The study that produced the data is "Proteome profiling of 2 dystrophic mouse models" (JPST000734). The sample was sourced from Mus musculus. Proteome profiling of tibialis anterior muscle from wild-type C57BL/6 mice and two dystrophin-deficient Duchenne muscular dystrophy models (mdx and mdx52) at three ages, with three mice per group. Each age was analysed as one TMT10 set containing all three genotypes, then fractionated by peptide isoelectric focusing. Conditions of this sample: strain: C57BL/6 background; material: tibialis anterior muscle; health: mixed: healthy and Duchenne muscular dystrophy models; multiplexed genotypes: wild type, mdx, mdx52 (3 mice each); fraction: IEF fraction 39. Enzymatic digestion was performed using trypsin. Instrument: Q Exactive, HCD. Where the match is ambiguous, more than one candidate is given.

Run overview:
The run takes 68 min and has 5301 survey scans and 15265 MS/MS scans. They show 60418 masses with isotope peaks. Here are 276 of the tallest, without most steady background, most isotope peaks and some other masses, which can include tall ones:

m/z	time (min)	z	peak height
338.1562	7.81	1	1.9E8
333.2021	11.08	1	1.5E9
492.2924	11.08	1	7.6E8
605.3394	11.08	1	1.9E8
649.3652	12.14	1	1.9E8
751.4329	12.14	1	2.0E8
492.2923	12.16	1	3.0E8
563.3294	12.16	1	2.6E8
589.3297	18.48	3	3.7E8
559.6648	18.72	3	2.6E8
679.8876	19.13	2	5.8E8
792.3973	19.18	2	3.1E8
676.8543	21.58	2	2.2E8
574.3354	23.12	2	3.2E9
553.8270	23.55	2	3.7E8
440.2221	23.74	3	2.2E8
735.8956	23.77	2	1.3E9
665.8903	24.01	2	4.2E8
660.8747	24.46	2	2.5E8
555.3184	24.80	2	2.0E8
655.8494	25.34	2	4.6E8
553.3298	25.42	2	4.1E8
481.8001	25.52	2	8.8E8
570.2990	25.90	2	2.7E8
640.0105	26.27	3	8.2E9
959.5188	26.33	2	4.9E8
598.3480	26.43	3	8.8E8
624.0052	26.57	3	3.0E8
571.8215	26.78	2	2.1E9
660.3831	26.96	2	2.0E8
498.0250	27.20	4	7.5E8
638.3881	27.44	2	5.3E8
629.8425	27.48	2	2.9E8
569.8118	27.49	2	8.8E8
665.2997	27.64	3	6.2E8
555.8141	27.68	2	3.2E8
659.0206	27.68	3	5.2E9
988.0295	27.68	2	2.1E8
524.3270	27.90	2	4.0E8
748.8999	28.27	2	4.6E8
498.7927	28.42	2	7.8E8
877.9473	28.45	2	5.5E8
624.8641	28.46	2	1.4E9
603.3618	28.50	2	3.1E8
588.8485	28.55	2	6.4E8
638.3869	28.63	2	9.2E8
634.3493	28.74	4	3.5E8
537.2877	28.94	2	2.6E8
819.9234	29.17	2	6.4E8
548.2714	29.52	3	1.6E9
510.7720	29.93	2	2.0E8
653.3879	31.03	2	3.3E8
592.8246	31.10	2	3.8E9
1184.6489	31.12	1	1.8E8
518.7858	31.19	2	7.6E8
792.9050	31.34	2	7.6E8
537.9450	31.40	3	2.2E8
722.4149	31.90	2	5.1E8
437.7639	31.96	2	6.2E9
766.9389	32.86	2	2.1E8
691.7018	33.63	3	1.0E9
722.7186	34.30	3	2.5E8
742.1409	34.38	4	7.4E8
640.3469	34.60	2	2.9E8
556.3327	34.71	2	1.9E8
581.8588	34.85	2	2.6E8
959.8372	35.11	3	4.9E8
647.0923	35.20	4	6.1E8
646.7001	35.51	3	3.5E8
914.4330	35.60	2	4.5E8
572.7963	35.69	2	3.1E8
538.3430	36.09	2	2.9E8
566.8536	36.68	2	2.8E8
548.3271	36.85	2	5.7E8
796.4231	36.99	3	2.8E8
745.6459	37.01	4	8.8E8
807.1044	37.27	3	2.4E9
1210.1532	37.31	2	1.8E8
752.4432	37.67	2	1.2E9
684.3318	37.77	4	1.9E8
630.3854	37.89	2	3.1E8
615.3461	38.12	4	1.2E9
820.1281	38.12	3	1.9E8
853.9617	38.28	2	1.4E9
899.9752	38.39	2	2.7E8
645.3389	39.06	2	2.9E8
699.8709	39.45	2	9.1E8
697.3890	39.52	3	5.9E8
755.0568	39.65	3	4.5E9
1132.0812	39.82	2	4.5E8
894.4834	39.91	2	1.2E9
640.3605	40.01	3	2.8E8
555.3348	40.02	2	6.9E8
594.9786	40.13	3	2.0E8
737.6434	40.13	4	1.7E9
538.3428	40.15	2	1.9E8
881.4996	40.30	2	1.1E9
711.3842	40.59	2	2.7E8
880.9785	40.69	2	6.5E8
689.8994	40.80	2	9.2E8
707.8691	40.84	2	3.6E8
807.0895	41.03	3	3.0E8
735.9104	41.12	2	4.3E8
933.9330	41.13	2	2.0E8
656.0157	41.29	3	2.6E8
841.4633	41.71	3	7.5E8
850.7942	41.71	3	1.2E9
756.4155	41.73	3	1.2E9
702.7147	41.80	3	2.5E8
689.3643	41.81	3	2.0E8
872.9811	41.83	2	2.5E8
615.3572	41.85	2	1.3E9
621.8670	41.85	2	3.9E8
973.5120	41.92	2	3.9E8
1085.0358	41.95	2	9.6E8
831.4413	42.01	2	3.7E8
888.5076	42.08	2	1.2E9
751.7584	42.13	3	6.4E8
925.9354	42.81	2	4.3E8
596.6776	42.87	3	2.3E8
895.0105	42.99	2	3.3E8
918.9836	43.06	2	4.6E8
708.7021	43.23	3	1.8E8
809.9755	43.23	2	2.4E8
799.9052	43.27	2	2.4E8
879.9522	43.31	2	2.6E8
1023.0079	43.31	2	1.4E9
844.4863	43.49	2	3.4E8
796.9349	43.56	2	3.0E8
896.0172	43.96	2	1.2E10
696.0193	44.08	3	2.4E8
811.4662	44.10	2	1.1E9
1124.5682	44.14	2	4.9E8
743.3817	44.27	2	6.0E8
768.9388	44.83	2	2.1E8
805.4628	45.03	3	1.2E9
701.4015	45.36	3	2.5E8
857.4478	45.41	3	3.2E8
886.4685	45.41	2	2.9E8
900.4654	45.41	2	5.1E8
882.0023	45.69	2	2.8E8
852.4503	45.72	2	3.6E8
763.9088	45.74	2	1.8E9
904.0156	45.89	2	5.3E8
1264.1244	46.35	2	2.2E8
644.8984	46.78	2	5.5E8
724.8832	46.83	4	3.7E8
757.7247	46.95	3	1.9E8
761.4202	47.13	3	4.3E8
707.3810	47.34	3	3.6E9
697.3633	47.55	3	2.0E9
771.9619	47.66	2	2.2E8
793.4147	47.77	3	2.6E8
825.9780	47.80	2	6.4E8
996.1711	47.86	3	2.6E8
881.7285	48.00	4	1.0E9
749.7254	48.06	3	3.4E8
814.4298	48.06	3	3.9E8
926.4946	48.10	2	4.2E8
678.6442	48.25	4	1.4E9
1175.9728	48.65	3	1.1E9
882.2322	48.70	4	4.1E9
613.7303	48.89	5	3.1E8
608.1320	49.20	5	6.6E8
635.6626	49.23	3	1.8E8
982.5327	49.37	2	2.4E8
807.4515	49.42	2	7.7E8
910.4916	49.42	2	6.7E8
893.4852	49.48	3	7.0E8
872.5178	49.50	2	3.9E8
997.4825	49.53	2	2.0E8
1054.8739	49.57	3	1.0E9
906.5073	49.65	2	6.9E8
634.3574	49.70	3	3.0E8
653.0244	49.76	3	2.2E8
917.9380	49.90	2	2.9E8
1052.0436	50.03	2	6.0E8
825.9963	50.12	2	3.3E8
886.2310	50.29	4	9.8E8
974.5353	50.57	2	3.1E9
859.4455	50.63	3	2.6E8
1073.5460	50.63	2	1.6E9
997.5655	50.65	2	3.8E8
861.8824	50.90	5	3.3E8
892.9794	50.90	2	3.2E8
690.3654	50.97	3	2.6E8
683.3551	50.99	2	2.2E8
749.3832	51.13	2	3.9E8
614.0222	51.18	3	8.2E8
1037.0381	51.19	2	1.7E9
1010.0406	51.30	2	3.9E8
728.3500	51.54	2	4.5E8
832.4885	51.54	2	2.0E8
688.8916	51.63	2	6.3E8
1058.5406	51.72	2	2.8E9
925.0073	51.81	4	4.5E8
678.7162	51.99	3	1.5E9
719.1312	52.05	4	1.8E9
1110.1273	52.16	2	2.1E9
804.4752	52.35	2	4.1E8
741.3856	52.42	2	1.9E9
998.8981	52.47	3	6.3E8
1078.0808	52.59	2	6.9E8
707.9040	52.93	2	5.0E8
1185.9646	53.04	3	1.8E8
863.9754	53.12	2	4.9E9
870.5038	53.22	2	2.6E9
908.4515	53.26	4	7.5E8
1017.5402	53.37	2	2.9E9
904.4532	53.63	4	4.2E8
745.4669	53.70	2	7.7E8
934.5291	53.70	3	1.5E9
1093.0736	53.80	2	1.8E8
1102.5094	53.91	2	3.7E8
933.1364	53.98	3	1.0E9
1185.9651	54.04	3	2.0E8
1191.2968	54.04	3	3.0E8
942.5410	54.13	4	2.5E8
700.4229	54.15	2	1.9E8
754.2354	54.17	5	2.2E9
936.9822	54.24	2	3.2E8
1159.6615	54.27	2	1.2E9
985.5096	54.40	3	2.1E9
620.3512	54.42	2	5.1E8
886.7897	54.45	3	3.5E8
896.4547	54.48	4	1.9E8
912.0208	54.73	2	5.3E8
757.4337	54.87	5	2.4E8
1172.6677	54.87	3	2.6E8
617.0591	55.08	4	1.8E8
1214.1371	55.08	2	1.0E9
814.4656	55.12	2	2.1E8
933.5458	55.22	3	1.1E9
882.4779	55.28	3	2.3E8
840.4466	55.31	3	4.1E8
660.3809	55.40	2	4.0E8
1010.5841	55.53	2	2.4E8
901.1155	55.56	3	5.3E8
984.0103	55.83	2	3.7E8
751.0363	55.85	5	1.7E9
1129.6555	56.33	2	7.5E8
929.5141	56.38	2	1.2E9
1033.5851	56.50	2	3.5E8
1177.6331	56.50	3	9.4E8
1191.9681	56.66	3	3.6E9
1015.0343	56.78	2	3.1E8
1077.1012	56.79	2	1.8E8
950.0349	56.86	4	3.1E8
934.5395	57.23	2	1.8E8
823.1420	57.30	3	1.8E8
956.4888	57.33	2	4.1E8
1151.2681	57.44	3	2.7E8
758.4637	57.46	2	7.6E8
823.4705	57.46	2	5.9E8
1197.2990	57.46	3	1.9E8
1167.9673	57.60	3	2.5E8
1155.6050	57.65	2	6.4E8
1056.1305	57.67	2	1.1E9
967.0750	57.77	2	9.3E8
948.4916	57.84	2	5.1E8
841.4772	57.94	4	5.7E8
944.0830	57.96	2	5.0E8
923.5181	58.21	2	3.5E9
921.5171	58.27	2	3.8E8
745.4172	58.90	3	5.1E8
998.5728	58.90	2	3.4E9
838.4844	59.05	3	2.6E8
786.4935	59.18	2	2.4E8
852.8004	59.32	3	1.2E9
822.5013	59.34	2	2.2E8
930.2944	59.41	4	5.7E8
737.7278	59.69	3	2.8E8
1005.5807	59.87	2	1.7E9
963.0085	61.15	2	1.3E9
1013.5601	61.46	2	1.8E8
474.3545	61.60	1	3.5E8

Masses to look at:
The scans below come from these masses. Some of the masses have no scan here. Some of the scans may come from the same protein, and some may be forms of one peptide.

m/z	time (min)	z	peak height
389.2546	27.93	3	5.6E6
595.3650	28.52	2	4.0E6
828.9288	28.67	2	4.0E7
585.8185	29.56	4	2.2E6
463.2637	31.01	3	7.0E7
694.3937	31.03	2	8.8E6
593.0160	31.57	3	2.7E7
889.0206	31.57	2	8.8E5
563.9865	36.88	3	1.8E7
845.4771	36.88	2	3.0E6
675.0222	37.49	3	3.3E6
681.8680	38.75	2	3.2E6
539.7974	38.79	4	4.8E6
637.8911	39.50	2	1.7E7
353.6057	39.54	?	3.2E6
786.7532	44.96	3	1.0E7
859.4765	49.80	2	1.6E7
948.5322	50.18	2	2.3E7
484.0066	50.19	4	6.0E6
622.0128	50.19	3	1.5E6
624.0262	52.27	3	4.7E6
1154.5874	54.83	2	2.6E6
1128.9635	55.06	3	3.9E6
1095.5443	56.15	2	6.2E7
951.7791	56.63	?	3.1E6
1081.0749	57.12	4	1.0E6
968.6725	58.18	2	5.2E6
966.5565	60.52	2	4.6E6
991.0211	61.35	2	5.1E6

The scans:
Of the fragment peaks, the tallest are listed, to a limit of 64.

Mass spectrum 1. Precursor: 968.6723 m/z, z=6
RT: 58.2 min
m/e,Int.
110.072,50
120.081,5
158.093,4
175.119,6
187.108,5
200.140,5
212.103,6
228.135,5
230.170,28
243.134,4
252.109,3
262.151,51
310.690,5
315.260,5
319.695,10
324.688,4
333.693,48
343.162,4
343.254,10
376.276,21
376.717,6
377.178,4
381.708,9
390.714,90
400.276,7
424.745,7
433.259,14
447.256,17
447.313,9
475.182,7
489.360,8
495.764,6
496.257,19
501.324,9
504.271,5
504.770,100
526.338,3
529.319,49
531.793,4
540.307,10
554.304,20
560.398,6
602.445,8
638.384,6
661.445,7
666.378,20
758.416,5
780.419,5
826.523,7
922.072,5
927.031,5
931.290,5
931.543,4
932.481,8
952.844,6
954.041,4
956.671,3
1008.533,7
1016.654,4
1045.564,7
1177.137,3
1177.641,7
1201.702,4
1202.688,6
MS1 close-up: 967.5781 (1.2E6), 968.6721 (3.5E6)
Marked peaks: none
Candidates: not identified

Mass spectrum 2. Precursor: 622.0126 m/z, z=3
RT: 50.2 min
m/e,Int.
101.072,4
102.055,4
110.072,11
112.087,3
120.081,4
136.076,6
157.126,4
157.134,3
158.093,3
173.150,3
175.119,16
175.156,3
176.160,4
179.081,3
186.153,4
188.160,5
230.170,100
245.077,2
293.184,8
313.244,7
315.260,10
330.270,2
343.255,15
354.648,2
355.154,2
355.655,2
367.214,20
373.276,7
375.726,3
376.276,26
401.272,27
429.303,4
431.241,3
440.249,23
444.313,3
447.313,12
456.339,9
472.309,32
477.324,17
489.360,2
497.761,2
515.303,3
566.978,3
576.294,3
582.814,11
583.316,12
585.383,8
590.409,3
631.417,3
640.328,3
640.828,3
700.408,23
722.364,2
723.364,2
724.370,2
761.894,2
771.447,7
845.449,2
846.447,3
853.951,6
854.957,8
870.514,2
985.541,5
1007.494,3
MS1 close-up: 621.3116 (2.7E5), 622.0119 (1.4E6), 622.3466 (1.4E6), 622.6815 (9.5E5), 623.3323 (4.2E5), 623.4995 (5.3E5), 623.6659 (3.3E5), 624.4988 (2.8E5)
Marked peaks: y1 at 175.119, y3 2+ at 375.726, y4 2+ at 440.249, y5 2+ at 497.761, y7 2+ at 582.814, y8 2+ at 640.328, b1 at 343.255, b2 at 456.339, b3 at 585.383, b4 at 700.408, b5 at 771.447, b6 at 870.514, b7 at 985.541, y1-NH3 at 158.093, y3-NH3 2+ at 367.214, y4-H2O 2+ at 431.241, a1 at 315.260, imm(E) at 102.055, imm(R-NH3) at 112.087, whole tag at 230.170, y7 2+ isotope at 583.316, y8 2+ isotope at 640.828
Candidates:
* [TMT6plex]-ILEDAVDEW[Dioxidation]K[TMT6plex]R - very likely, 90%

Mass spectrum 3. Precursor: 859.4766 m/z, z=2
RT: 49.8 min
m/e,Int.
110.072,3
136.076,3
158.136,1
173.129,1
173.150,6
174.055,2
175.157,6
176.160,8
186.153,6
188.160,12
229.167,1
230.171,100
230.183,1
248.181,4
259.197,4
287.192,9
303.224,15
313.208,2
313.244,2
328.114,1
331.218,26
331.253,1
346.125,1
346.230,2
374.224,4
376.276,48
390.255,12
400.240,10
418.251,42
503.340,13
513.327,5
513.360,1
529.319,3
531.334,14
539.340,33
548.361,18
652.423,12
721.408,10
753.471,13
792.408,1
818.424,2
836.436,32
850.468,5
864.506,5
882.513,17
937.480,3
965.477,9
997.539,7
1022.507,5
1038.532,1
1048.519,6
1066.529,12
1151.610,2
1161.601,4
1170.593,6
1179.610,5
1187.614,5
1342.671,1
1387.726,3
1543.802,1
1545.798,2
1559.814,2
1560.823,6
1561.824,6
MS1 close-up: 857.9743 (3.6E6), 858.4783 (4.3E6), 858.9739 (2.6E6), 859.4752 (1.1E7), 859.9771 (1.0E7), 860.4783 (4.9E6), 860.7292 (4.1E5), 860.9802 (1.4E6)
Marked peaks: y1 at 376.276, y2 at 539.340, y3 at 652.423, y4 at 753.471, y5 at 882.513, y6 at 997.539, y7 at 1187.614, y9 at 1387.726, b1 at 331.218, b2 at 418.251, b3 at 531.334, b4 at 721.408, b5 at 836.436, b6 at 965.477, b7 at 1066.529, b8 at 1179.610, b9 at 1342.671, y5-H2O at 864.506, y7-NH3 at 1170.593, b2-H2O at 400.240, b3-H2O at 513.327, b5-H2O at 818.424, b7-H2O at 1048.519, b8-H2O at 1161.601, a1 at 303.224, a2 at 390.255, a3 at 503.340, a6 at 937.480, a7 at 1038.532, a8 at 1151.610, p-H2O 2+ at 850.468, internal DET-H2O at 328.114, internal DET at 346.125, imm(Y) at 136.076, whole tag at 230.171
Candidates:
* [TMT6plex]-TSIW[Trp->Kynurenin]DETLYK[TMT6plex] - very likely, 90%

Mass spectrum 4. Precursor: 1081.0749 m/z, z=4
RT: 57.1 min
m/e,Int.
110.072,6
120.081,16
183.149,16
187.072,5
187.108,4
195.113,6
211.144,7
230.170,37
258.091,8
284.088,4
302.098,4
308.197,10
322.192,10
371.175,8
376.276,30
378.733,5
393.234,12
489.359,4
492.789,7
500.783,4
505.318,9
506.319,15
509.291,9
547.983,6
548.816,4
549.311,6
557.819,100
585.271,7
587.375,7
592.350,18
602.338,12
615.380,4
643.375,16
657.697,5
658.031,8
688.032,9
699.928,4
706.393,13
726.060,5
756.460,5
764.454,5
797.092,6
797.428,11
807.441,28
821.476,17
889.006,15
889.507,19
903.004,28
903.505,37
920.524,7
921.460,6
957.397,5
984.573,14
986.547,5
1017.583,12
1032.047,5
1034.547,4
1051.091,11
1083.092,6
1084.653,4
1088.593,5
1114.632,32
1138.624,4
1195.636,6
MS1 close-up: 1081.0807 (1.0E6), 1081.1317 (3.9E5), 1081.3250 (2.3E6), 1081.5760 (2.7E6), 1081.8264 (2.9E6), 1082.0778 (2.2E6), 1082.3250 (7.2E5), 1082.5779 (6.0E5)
Marked peaks: y1 at 376.276, y2 at 505.318, y3 at 592.350, y4 at 706.393, y5 at 807.441, y6 at 920.524, y7 at 1017.583, y7 2+ at 509.291, y8 at 1114.632, y8 2+ at 557.819, b1 at 393.234, b2 at 506.319, b3 at 643.375, b3 2+ at 322.192, b4 at 756.460, b4 2+ at 378.733, b6 at 984.573, b6 2+ at 492.789, b8 2+ at 699.928, b9 2+ at 764.454, b10 2+ at 821.476, b10 3+ at 547.983, b11 2+ at 903.004, b11 3+ at 602.338, b13 3+ at 688.032, b16 3+ at 797.092, y6-NH3 at 903.505, y7-NH3 2+ at 500.783, y8-H2O 2+ at 548.816, y8-NH3 2+ at 549.311, a3 at 615.380, internal PI-CO at 183.149, internal DA at 187.072, internal PP at 195.113, internal PI at 211.144, internal PC[Carbamidomethyl] at 258.091, internal EGD-H2O at 284.088, internal EGD at 302.098, internal PPI at 308.197, internal PC[Carbamidomethyl]L at 371.175, internal PC[Carbamidomethyl]LVD at 585.271, imm(H) at 110.072, imm(F) at 120.081, whole tag at 230.170, b16 3+ isotope at 797.428
Candidates:
* [TMT6plex]-YLHLLDGK[TMT6plex]ENYPC[Carbamidomethyl]LVDAEGDVISFPPITNSEK[TMT6plex] - near certain, 99%

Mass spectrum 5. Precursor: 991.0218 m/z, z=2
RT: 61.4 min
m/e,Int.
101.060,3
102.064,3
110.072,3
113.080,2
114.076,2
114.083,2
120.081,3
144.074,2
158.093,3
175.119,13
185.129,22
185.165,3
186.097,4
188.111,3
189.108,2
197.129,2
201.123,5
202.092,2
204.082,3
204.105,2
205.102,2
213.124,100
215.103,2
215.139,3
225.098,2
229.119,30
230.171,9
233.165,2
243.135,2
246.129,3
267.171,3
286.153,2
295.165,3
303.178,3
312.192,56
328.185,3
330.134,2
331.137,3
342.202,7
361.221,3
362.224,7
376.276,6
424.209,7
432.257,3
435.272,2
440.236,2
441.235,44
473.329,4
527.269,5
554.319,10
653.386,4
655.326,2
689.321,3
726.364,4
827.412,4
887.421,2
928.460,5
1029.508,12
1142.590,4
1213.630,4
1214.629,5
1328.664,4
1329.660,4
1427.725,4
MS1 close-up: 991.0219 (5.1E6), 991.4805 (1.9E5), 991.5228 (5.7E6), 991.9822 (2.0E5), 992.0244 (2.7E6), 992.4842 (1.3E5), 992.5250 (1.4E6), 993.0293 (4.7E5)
Marked peaks: none
Candidates: no confident match

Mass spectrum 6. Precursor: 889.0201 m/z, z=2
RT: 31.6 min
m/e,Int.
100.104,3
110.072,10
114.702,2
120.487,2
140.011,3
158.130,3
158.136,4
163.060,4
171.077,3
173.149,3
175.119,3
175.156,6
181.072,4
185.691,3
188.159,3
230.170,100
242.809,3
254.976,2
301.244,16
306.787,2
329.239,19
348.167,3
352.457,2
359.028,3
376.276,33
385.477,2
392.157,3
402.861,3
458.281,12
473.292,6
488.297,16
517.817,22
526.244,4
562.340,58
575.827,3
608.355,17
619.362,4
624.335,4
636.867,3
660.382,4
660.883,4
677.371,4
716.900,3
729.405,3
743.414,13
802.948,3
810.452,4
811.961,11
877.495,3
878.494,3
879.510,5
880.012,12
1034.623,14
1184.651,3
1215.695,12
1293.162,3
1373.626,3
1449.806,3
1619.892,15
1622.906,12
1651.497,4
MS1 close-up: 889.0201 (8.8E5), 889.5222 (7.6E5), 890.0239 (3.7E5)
Marked peaks: y1 at 376.276, y3 at 562.340, y4 at 677.371, y5 at 1034.623, y5 2+ at 517.817, y8 2+ at 660.382, b1 at 329.239, b2 at 458.281, b5 at 743.414, b7 at 1215.695, b7 2+ at 608.355, b8 2+ at 636.867, y2-NH3 at 488.297, a1 at 301.244, p-H2O 2+ at 880.012, internal DK[TMT6plex] at 473.292, whole tag at 230.170, y8 2+ isotope at 660.883
Candidates:
* [TMT6plex]-VEGLDK[TMT6plex]DGEK[TMT6plex] - near certain, 99%

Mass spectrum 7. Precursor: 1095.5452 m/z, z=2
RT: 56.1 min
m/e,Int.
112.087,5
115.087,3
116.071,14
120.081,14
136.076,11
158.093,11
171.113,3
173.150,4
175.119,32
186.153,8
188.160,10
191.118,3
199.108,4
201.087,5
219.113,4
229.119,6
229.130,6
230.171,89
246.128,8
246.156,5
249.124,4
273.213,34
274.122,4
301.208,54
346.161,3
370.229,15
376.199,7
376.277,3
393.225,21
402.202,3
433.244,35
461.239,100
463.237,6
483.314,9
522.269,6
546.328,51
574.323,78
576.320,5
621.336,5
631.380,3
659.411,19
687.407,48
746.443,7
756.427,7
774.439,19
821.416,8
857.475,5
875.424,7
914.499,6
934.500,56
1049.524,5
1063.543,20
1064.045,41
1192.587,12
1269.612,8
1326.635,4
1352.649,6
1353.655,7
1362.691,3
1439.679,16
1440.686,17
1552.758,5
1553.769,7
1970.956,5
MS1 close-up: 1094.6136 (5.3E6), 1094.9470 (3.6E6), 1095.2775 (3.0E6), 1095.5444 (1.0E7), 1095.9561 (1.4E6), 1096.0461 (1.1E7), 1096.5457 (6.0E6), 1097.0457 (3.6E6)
Marked peaks: y1 at 175.119, y2 at 246.156, y3 at 393.225, y4 at 522.269, y5 at 621.336, y7 at 821.416, y8 at 934.500, y9 at 1049.524, y11 at 1269.612, b1 at 301.208, b2 at 461.239, b3 at 574.323, b4 at 687.407, b5 at 774.439, y1-NH3 at 158.093, y2-NH3 at 229.130, y3-NH3 at 376.199, y12-CH4SO at 1352.649, y13-CH4SO at 1439.679, y14-CH4SO at 1552.758, b5-H2O at 756.427, b6-CH4SO at 857.475, b7-CH4SO at 914.499, b9-CH4SO at 1192.587, b11-CH4SO at 1362.691, a1 at 273.213, a2 at 433.244, a3 at 546.328, a4 at 659.411, a5 at 746.443, p-CH4SO 2+ at 1063.543, internal LG at 171.113, internal FA-CO at 191.118, internal GE[Methyl] at 201.087, internal FA at 219.113, internal DL at 229.119, internal C[Carbamidomethyl]L-CO at 246.128, internal C[Carbamidomethyl]L at 274.122, imm(R-NH3) at 112.087, imm(F) at 120.081, imm(Y) at 136.076, whole tag at 230.171, p-CH4SO 2+ isotope at 1064.045, y12-CH4SO isotope at 1353.655, y13-CH4SO isotope at 1440.686, y14-CH4SO isotope at 1553.769
Candidates:
* [TMT6plex]-AC[Carbamidomethyl]LISM[Oxidation]GYDLGE[Methyl]VEFAR - very likely, 85%

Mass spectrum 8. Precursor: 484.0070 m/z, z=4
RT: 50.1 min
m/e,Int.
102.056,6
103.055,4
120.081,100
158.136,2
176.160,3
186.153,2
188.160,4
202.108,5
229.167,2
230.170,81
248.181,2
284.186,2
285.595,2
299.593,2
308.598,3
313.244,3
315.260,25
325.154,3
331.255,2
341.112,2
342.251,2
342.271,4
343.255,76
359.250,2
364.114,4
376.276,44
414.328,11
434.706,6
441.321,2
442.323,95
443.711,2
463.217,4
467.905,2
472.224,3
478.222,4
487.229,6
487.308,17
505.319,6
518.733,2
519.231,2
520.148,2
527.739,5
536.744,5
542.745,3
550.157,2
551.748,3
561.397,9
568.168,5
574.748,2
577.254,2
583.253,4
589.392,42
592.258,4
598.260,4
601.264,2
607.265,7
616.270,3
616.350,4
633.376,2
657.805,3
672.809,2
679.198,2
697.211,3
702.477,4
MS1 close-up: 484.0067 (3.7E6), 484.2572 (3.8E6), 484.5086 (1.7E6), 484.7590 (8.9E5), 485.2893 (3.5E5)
Marked peaks: none
Candidates: unknown

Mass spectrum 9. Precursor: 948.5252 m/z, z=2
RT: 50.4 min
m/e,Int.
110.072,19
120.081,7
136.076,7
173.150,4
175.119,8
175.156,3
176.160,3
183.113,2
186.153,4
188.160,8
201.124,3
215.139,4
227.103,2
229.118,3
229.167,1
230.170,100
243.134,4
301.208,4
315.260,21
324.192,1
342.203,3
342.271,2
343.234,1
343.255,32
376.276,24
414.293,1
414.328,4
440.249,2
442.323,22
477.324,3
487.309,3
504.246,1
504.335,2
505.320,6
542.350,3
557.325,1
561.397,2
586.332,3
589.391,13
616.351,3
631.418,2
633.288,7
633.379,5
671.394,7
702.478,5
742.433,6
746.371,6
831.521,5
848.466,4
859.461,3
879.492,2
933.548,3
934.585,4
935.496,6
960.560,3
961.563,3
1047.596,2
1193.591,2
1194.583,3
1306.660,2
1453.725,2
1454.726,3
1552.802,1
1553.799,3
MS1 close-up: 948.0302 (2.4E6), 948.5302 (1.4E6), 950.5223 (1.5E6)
Marked peaks: y1 at 376.276, y2 at 505.320, y3 at 633.379, y5 at 848.466, y6 at 935.496, y8 at 1193.591, y9 at 1306.660, y10 at 1453.725, y11 at 1552.802, b1 at 343.255, b2 at 442.323, b3 at 589.391, b4 at 702.478, b5 at 831.521, b6 at 960.560, b7 at 1047.596, y2-H2O at 487.309, y3-NH3 at 616.351, a1 at 315.260, a2 at 414.328, a3 at 561.397, internal LE-CO at 215.139, internal LE at 243.134, imm(F) at 120.081, whole tag at 230.170, b6 isotope at 961.563, y10 isotope at 1454.726, y11 isotope at 1553.799
Candidates:
* [TMT6plex]-IVFLEESSQQEK[TMT6plex] picked at isotope +1 - very likely, 90%

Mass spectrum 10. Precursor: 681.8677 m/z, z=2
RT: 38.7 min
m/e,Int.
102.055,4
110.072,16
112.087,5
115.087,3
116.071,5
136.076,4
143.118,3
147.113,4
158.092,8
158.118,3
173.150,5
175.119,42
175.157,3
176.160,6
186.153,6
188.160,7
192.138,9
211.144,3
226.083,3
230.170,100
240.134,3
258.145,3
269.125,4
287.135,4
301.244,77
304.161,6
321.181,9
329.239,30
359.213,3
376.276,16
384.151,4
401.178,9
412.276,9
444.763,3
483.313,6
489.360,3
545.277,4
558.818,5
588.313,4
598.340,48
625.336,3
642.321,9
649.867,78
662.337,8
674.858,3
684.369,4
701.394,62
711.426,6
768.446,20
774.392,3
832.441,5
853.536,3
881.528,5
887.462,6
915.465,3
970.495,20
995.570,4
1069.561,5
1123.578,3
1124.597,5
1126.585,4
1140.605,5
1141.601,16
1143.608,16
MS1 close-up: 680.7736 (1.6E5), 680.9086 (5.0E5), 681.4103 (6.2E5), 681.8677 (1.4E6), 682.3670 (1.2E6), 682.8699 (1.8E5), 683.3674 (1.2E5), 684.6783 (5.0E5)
Marked peaks: y1 at 175.119, y2 at 304.161, y5 at 588.313, y6 at 701.394, y8 at 887.462, b1 at 329.239, b4 at 662.337, b6 at 832.441, y1-NH3 at 158.092, y2-NH3 at 287.135, y3-NH3 at 401.178, y6-NH3 at 684.369, y9-CH4SO at 970.495, b2-CH4SO at 412.276, b3-CH4SO at 483.313, b4-CH4SO at 598.340, b5-CH4SO at 711.426, b6-CH4SO at 768.446, b7-CH4SO at 881.528, b8-CH4SO at 995.570, a1 at 301.244, p-CH4SO 2+ at 649.867, imm(E) at 102.055, imm(R-NH3) at 112.087, whole tag at 230.170
Candidates:
* [TMT6plex]-VM[Oxidation]ADLGLNER - near certain, 99%

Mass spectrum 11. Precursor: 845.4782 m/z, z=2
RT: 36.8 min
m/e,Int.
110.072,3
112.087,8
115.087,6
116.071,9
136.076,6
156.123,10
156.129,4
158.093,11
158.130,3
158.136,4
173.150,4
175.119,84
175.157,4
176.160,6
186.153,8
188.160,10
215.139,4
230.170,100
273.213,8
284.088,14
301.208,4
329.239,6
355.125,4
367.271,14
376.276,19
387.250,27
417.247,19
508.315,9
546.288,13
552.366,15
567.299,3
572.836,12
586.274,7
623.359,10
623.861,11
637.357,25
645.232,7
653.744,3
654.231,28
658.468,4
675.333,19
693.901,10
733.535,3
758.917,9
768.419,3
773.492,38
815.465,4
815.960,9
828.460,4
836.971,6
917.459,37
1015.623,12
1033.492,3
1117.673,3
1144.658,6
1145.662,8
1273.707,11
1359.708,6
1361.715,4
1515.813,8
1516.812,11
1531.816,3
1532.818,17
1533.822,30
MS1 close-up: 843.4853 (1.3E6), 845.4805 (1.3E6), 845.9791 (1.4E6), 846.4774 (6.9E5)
Marked peaks: y1 at 175.119, y3 at 417.247, y4 at 546.288, y5 at 675.333, y7 at 917.459, b1 at 301.208, b2 at 658.468, b3 at 773.492, b5 at 1015.623, b5 2+ at 508.315, b6 at 1144.658, b6 2+ at 572.836, b7 at 1273.707, b7 2+ at 637.357, b8 2+ at 693.901, y1-NH3 at 158.093, a1 at 273.213, p-NH3 2+ at 836.971, imm(R-NH3) at 112.087, whole tag at 230.170, b6 isotope at 1145.662
Candidates:
* [TMT6plex]-AK[TMT6plex]DLEEELER - near certain, 99%

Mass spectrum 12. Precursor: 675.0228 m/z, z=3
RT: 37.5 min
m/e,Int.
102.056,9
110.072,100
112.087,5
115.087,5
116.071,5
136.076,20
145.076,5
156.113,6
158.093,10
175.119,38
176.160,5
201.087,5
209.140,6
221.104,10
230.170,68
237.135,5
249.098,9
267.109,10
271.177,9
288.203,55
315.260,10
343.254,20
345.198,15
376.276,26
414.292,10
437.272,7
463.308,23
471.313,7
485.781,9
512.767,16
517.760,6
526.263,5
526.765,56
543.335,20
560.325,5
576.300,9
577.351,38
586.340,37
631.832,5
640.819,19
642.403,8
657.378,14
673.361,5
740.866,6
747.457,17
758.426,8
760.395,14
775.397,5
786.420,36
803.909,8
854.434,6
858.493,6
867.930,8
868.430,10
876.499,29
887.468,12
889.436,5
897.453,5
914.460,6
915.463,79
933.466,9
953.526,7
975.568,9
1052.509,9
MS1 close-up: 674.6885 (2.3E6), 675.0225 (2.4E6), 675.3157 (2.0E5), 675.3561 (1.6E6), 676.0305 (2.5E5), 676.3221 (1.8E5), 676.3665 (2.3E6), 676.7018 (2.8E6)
Marked peaks: y1 at 175.119, y2 at 288.203, y6 at 673.361, y7 at 760.395, y8 at 889.436, y9 at 1052.509, b1 at 343.254, b2 at 414.292, b3 at 543.335, b4 at 642.403, b7 2+ at 485.781, b9 2+ at 631.832, b14 2+ at 867.930, y1-NH3 at 158.093, y2-NH3 at 271.177, b7-NH3 at 953.526, b15-H2O 2+ at 915.463, a1 at 315.260, imm(E) at 102.056, imm(R-NH3) at 112.087, imm(Y) at 136.076, whole tag at 230.170, b14 2+ isotope at 868.430
Candidates:
* [TMT6plex]-LAEVGRDYESAQGEIR picked at isotope +1 - near certain, 99%

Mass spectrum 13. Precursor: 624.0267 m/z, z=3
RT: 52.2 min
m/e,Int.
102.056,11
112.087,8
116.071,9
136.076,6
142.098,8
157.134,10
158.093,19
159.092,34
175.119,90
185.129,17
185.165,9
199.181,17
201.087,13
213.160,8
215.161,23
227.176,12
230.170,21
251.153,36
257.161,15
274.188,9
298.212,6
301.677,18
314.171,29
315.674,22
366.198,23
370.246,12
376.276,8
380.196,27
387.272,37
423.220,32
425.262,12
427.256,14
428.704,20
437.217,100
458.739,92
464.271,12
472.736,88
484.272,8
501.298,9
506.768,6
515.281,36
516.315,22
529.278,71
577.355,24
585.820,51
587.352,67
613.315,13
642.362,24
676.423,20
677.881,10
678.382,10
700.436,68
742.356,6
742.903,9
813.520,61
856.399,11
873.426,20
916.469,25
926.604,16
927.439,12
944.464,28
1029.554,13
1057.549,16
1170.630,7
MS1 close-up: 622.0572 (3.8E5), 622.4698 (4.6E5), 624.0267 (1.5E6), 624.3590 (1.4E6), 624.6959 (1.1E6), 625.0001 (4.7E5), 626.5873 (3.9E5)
Marked peaks: y1 at 175.119, y2 at 274.188, y3 at 387.272, y4 at 516.315, y5 at 587.352, y6 at 700.436, y7 at 813.520, y8 at 926.604, y13 2+ at 742.903, b2 at 501.298, b2 2+ at 251.153, b3 2+ at 315.674, b4 2+ at 380.196, b5 at 873.426, b5 2+ at 437.217, b6 at 944.464, b6 2+ at 472.736, b7 at 1057.549, b7 2+ at 529.278, b8 at 1170.630, b8 2+ at 585.820, b9 2+ at 642.362, b10 2+ at 677.881, y1-NH3 at 158.093, y2-NH3 at 257.161, y3-NH3 at 370.246, b2-NH3 at 484.272, b3-NH3 at 613.315, b4-NH3 at 742.356, b5-NH3 at 856.399, b5-NH3 2+ at 428.704, b6-NH3 at 927.439, a6 at 916.469, a7 at 1029.554, internal AL-CO at 157.134, internal AL at 185.129, internal LV-CO at 185.165, internal LL-CO at 199.181, internal AE at 201.087, internal LV at 213.160, internal LL at 227.176, internal ALL at 298.212, internal LAE at 314.171, internal LLAE at 427.256, imm(E) at 102.056, imm(R-NH3) at 112.087, whole tag at 230.170, b10 2+ isotope at 678.382
Candidates:
* [TMT6plex]-RDEENALLLAELVR - near certain, 99%

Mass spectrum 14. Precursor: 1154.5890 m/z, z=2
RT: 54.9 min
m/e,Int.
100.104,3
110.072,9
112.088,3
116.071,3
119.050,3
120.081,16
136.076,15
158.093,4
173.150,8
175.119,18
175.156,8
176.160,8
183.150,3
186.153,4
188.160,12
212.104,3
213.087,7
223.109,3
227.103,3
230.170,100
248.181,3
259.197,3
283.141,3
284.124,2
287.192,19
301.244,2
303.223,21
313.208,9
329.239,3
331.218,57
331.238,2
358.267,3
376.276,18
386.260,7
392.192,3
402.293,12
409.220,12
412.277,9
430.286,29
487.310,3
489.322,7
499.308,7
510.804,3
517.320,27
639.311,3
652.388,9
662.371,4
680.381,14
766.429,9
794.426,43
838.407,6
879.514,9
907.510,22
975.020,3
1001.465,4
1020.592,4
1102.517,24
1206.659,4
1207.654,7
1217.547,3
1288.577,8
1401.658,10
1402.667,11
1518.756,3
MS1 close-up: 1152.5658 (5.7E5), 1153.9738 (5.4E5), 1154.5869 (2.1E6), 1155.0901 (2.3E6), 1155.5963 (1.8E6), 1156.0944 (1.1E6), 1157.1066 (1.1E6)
Marked peaks: y1 at 175.119, y3 at 409.220, y5 at 639.311, y7 at 838.407, y8 at 1001.465, y9 at 1102.517, y10 at 1217.547, y11 at 1288.577, y12 at 1401.658, b1 at 331.218, b2 at 430.286, b3 at 517.320, b4 at 680.381, b5 at 794.426, b6 at 907.510, b7 at 1020.592, b9 at 1206.659, y1-NH3 at 158.093, y3-NH3 at 392.192, b2-H2O at 412.277, b3-H2O at 499.308, b4-H2O at 662.371, a1 at 303.223, a2 at 402.293, a3 at 489.322, a4 at 652.388, a5 at 766.429, a6 at 879.514, imm(R-NH3) at 112.088, imm(F) at 120.081, imm(Y) at 136.076, whole tag at 230.170, y12 isotope at 1402.667
Candidates:
* [TMT6plex]-TVSYNILADTYAQTEFSR - near certain, 99%

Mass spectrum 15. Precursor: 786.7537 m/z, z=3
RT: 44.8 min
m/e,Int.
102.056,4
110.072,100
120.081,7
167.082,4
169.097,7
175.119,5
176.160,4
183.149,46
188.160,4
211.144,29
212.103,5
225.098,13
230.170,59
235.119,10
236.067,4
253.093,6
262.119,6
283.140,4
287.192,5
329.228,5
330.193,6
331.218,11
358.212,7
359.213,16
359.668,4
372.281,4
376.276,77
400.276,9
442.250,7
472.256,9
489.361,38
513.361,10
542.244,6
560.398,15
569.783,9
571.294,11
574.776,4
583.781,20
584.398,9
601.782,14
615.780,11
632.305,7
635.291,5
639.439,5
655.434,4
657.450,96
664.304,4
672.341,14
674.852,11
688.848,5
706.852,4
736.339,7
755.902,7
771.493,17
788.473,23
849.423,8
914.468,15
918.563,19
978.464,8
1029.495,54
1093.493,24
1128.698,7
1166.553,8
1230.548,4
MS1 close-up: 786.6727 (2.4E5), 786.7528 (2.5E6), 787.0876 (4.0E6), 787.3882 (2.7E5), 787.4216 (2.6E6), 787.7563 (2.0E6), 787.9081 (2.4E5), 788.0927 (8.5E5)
Marked peaks: y1 at 376.276, y2 at 489.361, y3 at 560.398, y4 at 657.450, y4 2+ at 329.228, y5 at 771.493, y6 at 918.563, y8 at 1128.698, b1 at 359.213, b3 at 635.291, b4 at 736.339, b5 at 849.423, b6 at 978.464, b7 at 1093.493, b8 at 1230.548, b8 2+ at 615.780, b9 2+ at 664.304, y4-H2O at 639.439, b2-CH4SO at 442.250, b3-CH4SO at 571.294, b4-CH4SO at 672.341, b6-CH4SO at 914.468, b7-CH4SO at 1029.495, b8-CH4SO at 1166.553, a1 at 331.218, internal PA at 169.097, internal PI-CO at 183.149, internal PI at 211.144, internal NP at 212.103, internal DH-CO at 225.098, internal HP at 235.119, internal DH at 253.093, internal FN at 262.119, internal NPA at 283.140, internal PIF at 358.212, internal PIFN at 472.256, imm(E) at 102.056, imm(H) at 110.072, imm(F) at 120.081, whole tag at 230.170
Candidates:
* [TMT6plex]-EM[Oxidation]ETLEDHPIFNPAIK[TMT6plex] - near certain, 99%

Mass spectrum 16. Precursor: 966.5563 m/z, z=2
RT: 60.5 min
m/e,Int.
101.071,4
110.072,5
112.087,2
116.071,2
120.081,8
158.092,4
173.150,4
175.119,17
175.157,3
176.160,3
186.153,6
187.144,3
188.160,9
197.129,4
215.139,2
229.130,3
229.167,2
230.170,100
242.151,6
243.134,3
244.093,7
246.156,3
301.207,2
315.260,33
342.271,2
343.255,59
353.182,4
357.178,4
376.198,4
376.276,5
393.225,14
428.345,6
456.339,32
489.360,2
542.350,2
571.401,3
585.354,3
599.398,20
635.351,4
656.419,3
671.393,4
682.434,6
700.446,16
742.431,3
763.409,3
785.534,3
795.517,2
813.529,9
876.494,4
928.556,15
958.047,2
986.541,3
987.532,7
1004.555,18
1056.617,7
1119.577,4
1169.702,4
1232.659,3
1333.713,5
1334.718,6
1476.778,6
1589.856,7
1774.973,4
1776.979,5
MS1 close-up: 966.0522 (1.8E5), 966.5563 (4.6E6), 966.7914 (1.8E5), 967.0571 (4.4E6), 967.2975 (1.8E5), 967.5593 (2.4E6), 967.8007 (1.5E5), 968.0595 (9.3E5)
Marked peaks: y1 at 175.119, y2 at 246.156, y3 at 393.225, y5 at 635.351, y6 at 763.409, y7 at 876.494, y8 at 1004.555, y9 at 1119.577, y10 at 1232.659, y11 at 1333.713, y12 at 1476.778, y13 at 1589.856, b1 at 343.255, b2 at 456.339, b3 at 599.398, b4 at 700.446, b5 at 813.529, b6 at 928.556, b7 at 1056.617, b8 at 1169.702, y1-NH3 at 158.092, y2-NH3 at 229.130, y3-NH3 at 376.198, y8-H2O at 986.541, y8-NH3 at 987.532, b4-H2O at 682.434, b5-H2O at 795.517, a1 at 315.260, a2 at 428.345, a3 at 571.401, a5 at 785.534, p-NH3 2+ at 958.047, internal TI-CO at 187.144, internal TI-H2O at 197.129, internal TI at 215.139, internal QL at 242.151, internal LE at 243.134, internal DQ at 244.093, internal IDQ at 357.178, imm(Q) at 101.071, imm(R-NH3) at 112.087, imm(F) at 120.081, whole tag at 230.170, y11 isotope at 1334.718
Candidates:
* [TMT6plex]-LLE[Methyl]TIDQLQLEFAR - very likely, 90%

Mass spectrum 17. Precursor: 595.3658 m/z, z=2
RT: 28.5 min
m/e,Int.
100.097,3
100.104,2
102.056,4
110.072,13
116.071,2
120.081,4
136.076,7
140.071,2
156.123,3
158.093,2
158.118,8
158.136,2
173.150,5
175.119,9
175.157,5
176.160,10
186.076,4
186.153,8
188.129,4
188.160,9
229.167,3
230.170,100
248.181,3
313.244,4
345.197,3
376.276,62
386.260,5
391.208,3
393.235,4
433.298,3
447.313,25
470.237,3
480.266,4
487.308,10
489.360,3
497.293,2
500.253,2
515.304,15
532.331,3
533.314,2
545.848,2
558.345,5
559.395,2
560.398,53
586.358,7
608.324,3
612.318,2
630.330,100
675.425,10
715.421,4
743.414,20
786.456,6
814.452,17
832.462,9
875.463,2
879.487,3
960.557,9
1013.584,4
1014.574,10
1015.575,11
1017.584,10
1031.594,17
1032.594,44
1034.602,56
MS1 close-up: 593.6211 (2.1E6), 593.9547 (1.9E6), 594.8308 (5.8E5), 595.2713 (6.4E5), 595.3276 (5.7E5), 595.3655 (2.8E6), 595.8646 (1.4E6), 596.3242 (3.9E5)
Marked peaks: none
Candidates: no peptide assigned

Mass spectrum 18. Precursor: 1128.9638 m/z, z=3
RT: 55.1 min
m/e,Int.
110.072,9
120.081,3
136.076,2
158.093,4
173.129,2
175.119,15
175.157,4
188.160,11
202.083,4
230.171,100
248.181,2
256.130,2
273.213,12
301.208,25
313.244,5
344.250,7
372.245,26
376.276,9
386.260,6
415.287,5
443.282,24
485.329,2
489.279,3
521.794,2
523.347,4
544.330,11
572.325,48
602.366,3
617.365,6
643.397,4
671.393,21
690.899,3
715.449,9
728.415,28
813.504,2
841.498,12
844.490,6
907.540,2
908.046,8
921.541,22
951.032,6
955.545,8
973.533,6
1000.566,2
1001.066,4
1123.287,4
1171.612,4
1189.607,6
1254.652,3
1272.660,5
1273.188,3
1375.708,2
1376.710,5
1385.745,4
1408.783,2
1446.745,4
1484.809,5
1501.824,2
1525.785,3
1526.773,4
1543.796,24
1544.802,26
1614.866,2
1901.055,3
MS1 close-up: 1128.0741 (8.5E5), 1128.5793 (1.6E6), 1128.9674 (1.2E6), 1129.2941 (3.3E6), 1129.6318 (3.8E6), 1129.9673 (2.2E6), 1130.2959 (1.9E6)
Marked peaks: y1 at 175.119, y4 at 489.279, y5 at 602.366, y6 at 715.449, y7 at 844.490, y8 at 973.533, y10 at 1189.607, y12 at 1375.708, y13 at 1446.745, y14 at 1543.796, y15 at 1901.055, y15 2+ at 951.032, y16 2+ at 1000.566, b1 at 301.208, b2 at 372.245, b3 at 443.282, b4 at 572.325, b5 at 671.393, b6 at 728.415, b7 at 841.498, b8 at 955.545, b10 at 1171.612, b11 at 1272.660, b12 at 1385.745, b13 at 1484.809, b14 2+ at 921.541, y1-NH3 at 158.093, y14-H2O at 1525.785, y14-NH3 at 1526.773, b11-H2O at 1254.652, a1 at 273.213, a2 at 344.250, a3 at 415.287, a4 at 544.330, a5 at 643.397, a7 at 813.504, p-NH3 3+ at 1123.287, internal NS at 202.083, internal PAS at 256.130, whole tag at 230.171, y16 2+ isotope at 1001.066, y14 isotope at 1544.802
Candidates:
* [TMT6plex]-AAAEVGINSETIVK[TMT6plex]PASVSEEELLNSIR - near certain, 99%

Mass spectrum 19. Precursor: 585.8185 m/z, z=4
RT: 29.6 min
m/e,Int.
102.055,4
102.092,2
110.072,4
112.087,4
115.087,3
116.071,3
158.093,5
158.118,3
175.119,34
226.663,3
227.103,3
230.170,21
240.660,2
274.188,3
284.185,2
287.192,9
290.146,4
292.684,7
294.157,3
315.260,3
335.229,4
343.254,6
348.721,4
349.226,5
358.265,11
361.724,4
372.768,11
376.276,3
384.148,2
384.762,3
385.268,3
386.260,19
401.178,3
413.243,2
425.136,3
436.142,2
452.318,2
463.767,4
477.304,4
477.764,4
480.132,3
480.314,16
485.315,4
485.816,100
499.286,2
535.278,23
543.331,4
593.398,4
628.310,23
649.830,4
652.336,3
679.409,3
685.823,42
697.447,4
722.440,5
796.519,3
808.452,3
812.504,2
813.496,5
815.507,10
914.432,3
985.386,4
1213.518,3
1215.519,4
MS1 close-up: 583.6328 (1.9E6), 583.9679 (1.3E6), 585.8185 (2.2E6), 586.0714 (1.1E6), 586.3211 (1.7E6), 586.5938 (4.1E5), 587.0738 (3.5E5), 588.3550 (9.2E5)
Marked peaks: y1 at 175.119, y2 at 274.188, y4 2+ at 372.768, y6 2+ at 485.816, y7 2+ at 543.331, y15 3+ at 652.336, b1 at 287.192, b2 at 386.260, b5 2+ at 348.721, b6 2+ at 413.243, b7 2+ at 477.764, b8 2+ at 535.278, b10 2+ at 628.310, b11 2+ at 685.823, y1-NH3 at 158.093, y6-NH3 2+ at 477.304, b5-NH3 at 679.409, b6-NH3 at 808.452, a2 at 358.265, internal PE at 227.103, internal PEK[TMT6plex]I at 697.447, imm(E) at 102.055, imm(R-NH3) at 112.087, whole tag at 230.170
Candidates:
* [TMT6plex]-GVPGREEDADDPEK[TMT6plex]IVR - near certain, 99%

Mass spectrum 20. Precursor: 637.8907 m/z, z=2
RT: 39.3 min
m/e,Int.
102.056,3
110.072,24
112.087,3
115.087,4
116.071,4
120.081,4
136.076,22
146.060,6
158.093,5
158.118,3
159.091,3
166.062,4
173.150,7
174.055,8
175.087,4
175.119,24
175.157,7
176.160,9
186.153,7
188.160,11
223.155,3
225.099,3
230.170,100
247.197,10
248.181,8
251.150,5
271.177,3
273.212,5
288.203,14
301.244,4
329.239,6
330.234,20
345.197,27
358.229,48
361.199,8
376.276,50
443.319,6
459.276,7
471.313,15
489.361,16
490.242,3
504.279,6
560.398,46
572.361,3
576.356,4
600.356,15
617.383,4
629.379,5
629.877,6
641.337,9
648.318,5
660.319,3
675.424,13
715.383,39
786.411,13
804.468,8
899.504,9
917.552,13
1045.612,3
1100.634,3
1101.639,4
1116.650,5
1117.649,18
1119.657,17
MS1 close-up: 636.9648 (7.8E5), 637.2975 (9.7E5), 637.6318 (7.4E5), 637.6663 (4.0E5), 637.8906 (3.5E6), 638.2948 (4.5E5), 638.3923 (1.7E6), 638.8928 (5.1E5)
Marked peaks: y1 at 376.276, y2 at 489.361, y3 at 560.398, y4 at 675.424, y5 at 804.468, y6 at 917.552, y6 2+ at 459.276, b1 at 358.229, b2 at 471.313, b3 at 600.356, b4 at 715.383, b6 at 899.504, a1 at 330.234, a2 at 443.319, a3 at 572.361, p-NH3 2+ at 629.379, imm(E) at 102.056, whole tag at 230.170, p-NH3 2+ isotope at 629.877
Candidates:
* [TMT6plex]-QLEDALK[TMT6plex] - near certain, 99%

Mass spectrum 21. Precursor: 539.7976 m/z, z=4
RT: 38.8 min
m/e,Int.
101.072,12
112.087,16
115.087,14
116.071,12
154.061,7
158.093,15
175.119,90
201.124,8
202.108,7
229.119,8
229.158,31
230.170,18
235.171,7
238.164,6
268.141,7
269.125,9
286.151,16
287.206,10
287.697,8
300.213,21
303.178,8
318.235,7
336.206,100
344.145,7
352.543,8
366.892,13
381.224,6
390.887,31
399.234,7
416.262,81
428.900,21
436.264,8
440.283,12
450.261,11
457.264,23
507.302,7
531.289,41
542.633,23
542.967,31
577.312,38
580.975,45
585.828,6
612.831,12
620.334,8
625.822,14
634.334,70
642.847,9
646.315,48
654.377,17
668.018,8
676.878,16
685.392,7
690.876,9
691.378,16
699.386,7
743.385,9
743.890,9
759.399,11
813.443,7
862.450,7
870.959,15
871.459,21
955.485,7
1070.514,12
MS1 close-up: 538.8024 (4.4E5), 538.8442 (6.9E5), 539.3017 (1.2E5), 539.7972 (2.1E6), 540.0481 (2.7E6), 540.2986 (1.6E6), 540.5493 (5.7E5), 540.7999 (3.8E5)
Marked peaks: y1 at 175.119, y2 at 303.178, y3 at 416.262, y4 at 531.289, y5 at 646.315, y6 at 759.399, y12 2+ at 743.385, b2 2+ at 229.158, b4 2+ at 336.206, b6 2+ at 450.261, b7 3+ at 352.543, b8 2+ at 585.828, b8 3+ at 390.887, b9 2+ at 642.847, b9 3+ at 428.900, b10 2+ at 699.386, b12 2+ at 813.443, b12 3+ at 542.633, b13 2+ at 870.959, b13 3+ at 580.975, y1-NH3 at 158.093, y2-NH3 at 286.151, y3-NH3 at 399.234, b2-NH3 at 440.283, b4-NH3 at 654.377, b8-NH3 2+ at 577.312, b9-NH3 2+ at 634.334, b10-NH3 2+ at 690.876, b13-NH3 2+ at 862.450, internal VE-CO at 201.124, internal VE at 229.119, internal DVE at 344.145, imm(Q) at 101.072, imm(R-NH3) at 112.087, whole tag at 230.170, b12 3+ isotope at 542.967, b10-NH3 2+ isotope at 691.378, y12 2+ isotope at 743.890, b13 2+ isotope at 871.459
Candidates:
* [TMT6plex]-ARVDVERDNLIDDLQR - near certain, 99%

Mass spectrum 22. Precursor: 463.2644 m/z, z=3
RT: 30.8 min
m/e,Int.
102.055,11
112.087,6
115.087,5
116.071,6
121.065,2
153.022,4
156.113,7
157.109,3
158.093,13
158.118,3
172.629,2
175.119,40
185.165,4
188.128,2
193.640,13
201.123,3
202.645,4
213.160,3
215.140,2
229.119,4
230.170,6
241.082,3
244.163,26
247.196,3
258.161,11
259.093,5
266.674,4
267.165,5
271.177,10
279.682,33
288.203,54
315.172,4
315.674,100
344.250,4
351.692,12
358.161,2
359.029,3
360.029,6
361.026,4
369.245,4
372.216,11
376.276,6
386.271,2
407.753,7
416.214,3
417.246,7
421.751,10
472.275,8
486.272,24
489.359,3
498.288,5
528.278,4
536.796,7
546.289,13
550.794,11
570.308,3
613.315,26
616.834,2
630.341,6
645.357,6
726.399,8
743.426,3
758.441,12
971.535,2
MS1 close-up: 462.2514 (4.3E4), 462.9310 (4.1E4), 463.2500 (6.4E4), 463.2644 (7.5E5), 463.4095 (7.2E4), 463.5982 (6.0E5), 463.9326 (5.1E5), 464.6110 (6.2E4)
Marked peaks: y1 at 175.119, y2 at 288.203, y3 at 417.246, y4 at 546.289, y5 at 645.357, y6 at 758.441, b1 at 386.271, b1 2+ at 193.640, b2 2+ at 258.161, b3 at 630.341, b3 2+ at 315.674, b4 at 743.426, b4 2+ at 372.216, b5 2+ at 421.751, b6 at 971.535, b6 2+ at 486.272, b7 2+ at 550.794, y1-H2O at 157.109, y1-NH3 at 158.093, y2-NH3 at 271.177, y4-H2O at 528.278, b2-NH3 at 498.288, b3-NH3 at 613.315, b4-NH3 at 726.399, internal LV-CO at 185.165, internal DL-CO at 201.123, internal LV at 213.160, internal DL at 229.119, internal EE-H2O at 241.082, internal EE at 259.093, internal EDL at 358.161, imm(E) at 102.055, imm(R-NH3) at 112.087, whole tag at 230.170
Candidates:
* [TMT6plex]-REDLVEEIR - near certain, 99%

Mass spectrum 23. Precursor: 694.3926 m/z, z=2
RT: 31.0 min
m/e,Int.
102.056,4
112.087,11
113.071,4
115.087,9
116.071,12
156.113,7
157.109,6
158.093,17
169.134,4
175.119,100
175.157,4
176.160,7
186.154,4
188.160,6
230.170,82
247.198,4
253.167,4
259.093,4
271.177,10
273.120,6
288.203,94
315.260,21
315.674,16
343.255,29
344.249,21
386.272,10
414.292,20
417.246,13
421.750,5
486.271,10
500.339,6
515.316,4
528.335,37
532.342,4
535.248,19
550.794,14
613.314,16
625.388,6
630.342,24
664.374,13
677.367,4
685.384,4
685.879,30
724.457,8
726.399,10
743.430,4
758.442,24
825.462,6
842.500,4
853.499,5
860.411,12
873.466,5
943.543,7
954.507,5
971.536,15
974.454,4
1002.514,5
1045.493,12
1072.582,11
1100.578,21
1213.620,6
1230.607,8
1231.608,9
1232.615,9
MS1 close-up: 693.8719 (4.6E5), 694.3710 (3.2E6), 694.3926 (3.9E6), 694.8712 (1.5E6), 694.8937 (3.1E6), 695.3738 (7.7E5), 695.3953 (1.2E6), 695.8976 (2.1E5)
The same neutral mass as scan 22, in a different charge state and at about the same time. Shared peaks include that scan's b5 2+, b6, b6 2+, b7 2+, y1, y2, y3 and y6.
Marked peaks: y1 at 175.119, y2 at 288.203, y3 at 417.246, y6 at 758.442, y7 at 873.466, y8 at 1002.514, b1 at 386.272, b2 at 515.316, b3 at 630.342, b4 at 743.430, b5 at 842.500, b5 2+ at 421.750, b6 at 971.536, b6 2+ at 486.271, b7 at 1100.578, b7 2+ at 550.794, y1-H2O at 157.109, y1-NH3 at 158.093, y2-NH3 at 271.177, b3-NH3 at 613.314, b4-NH3 at 726.399, b5-NH3 at 825.462, b6-NH3 at 954.507, a6 at 943.543, a7 at 1072.582, p-H2O 2+ at 685.384, p-NH3 2+ at 685.879, internal EE at 259.093, imm(E) at 102.056, imm(R-NH3) at 112.087, whole tag at 230.170
Candidates:
* [TMT6plex]-REDLVEEIR - near certain, 99%

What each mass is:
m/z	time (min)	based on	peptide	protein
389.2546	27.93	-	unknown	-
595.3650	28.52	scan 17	unknown	-
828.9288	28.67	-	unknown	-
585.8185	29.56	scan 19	[TMT6plex]-GVPGREEDADDPEK[TMT6plex]IVR	Ryr1
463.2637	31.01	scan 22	[TMT6plex]-REDLVEEIR	Hars1
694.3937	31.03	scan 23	[TMT6plex]-REDLVEEIR	Hars1
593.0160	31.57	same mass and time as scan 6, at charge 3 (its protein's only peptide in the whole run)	[TMT6plex]-VEGLDK[TMT6plex]DGEK[TMT6plex]	Lrpap1 (rests on one peptide)
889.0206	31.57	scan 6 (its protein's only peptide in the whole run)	[TMT6plex]-VEGLDK[TMT6plex]DGEK[TMT6plex]	Lrpap1 (rests on one peptide)
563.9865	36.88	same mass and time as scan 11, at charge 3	[TMT6plex]-AK[TMT6plex]DLEEELER	Mia2
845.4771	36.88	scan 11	[TMT6plex]-AK[TMT6plex]DLEEELER	Mia2
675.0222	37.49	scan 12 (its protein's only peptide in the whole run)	[TMT6plex]-LAEVGRDYESAQGEIR picked at isotope +1	Uaca (rests on one peptide)
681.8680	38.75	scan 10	[TMT6plex]-VM[Oxidation]ADLGLNER	Syne1
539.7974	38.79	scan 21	[TMT6plex]-ARVDVERDNLIDDLQR	Des
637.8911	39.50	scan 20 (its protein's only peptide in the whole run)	[TMT6plex]-QLEDALK[TMT6plex]	Uaca (rests on one peptide)
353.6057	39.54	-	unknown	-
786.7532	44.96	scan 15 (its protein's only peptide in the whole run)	[TMT6plex]-EM[Oxidation]ETLEDHPIFNPAIK[TMT6plex]	Dhx29 (rests on one peptide)
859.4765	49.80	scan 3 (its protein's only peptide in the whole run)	[TMT6plex]-TSIW[Trp->Kynurenin]DETLYK[TMT6plex]	Rraga (or a close relative) (rests on one peptide)
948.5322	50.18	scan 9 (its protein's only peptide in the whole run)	[TMT6plex]-IVFLEESSQQEK[TMT6plex] picked at isotope +1	Gda (rests on one peptide)
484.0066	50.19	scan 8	unknown	-
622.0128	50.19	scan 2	[TMT6plex]-ILEDAVDEW[Dioxidation]K[TMT6plex]R	Syne1
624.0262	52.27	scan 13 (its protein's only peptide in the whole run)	[TMT6plex]-RDEENALLLAELVR	Carns1 (rests on one peptide)
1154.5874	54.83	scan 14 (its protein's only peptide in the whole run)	[TMT6plex]-TVSYNILADTYAQTEFSR	Pde12 (rests on one peptide)
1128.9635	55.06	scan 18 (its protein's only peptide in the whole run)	[TMT6plex]-AAAEVGINSETIVK[TMT6plex]PASVSEEELLNSIR	Mthfd2 (rests on one peptide)
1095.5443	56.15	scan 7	[TMT6plex]-AC[Carbamidomethyl]LISM[Oxidation]GYDLGE[Methyl]VEFAR	Actn3
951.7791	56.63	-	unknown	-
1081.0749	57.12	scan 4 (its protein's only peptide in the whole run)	[TMT6plex]-YLHLLDGK[TMT6plex]ENYPC[Carbamidomethyl]LVDAEGDVISFPPITNSEK[TMT6plex]	Lrrc47 (rests on one peptide)
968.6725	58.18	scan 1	unknown	-
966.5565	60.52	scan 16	[TMT6plex]-LLE[Methyl]TIDQLQLEFAR	Actn3
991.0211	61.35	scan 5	unknown	-

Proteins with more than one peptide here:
- Scans 2 and 10: 2 peptides of Nesprin-1 (Syne1, Q6ZWR6). These scans cover residues 4409-4418 and 5203-5213 of its 8799 residues.
- Scans 7 and 16: 2 peptides of Alpha-actinin-3 (Actn3, O88990). These scans cover residues 516-529 and 786-802 of its 900 residues.
- Scans 12 and 20: 2 peptides of Uveal autoantigen with coiled-coil domains and ankyrin repeats (Uaca, Q8CGB3). These scans cover residues 499-505 and 655-670 of its 1411 residues.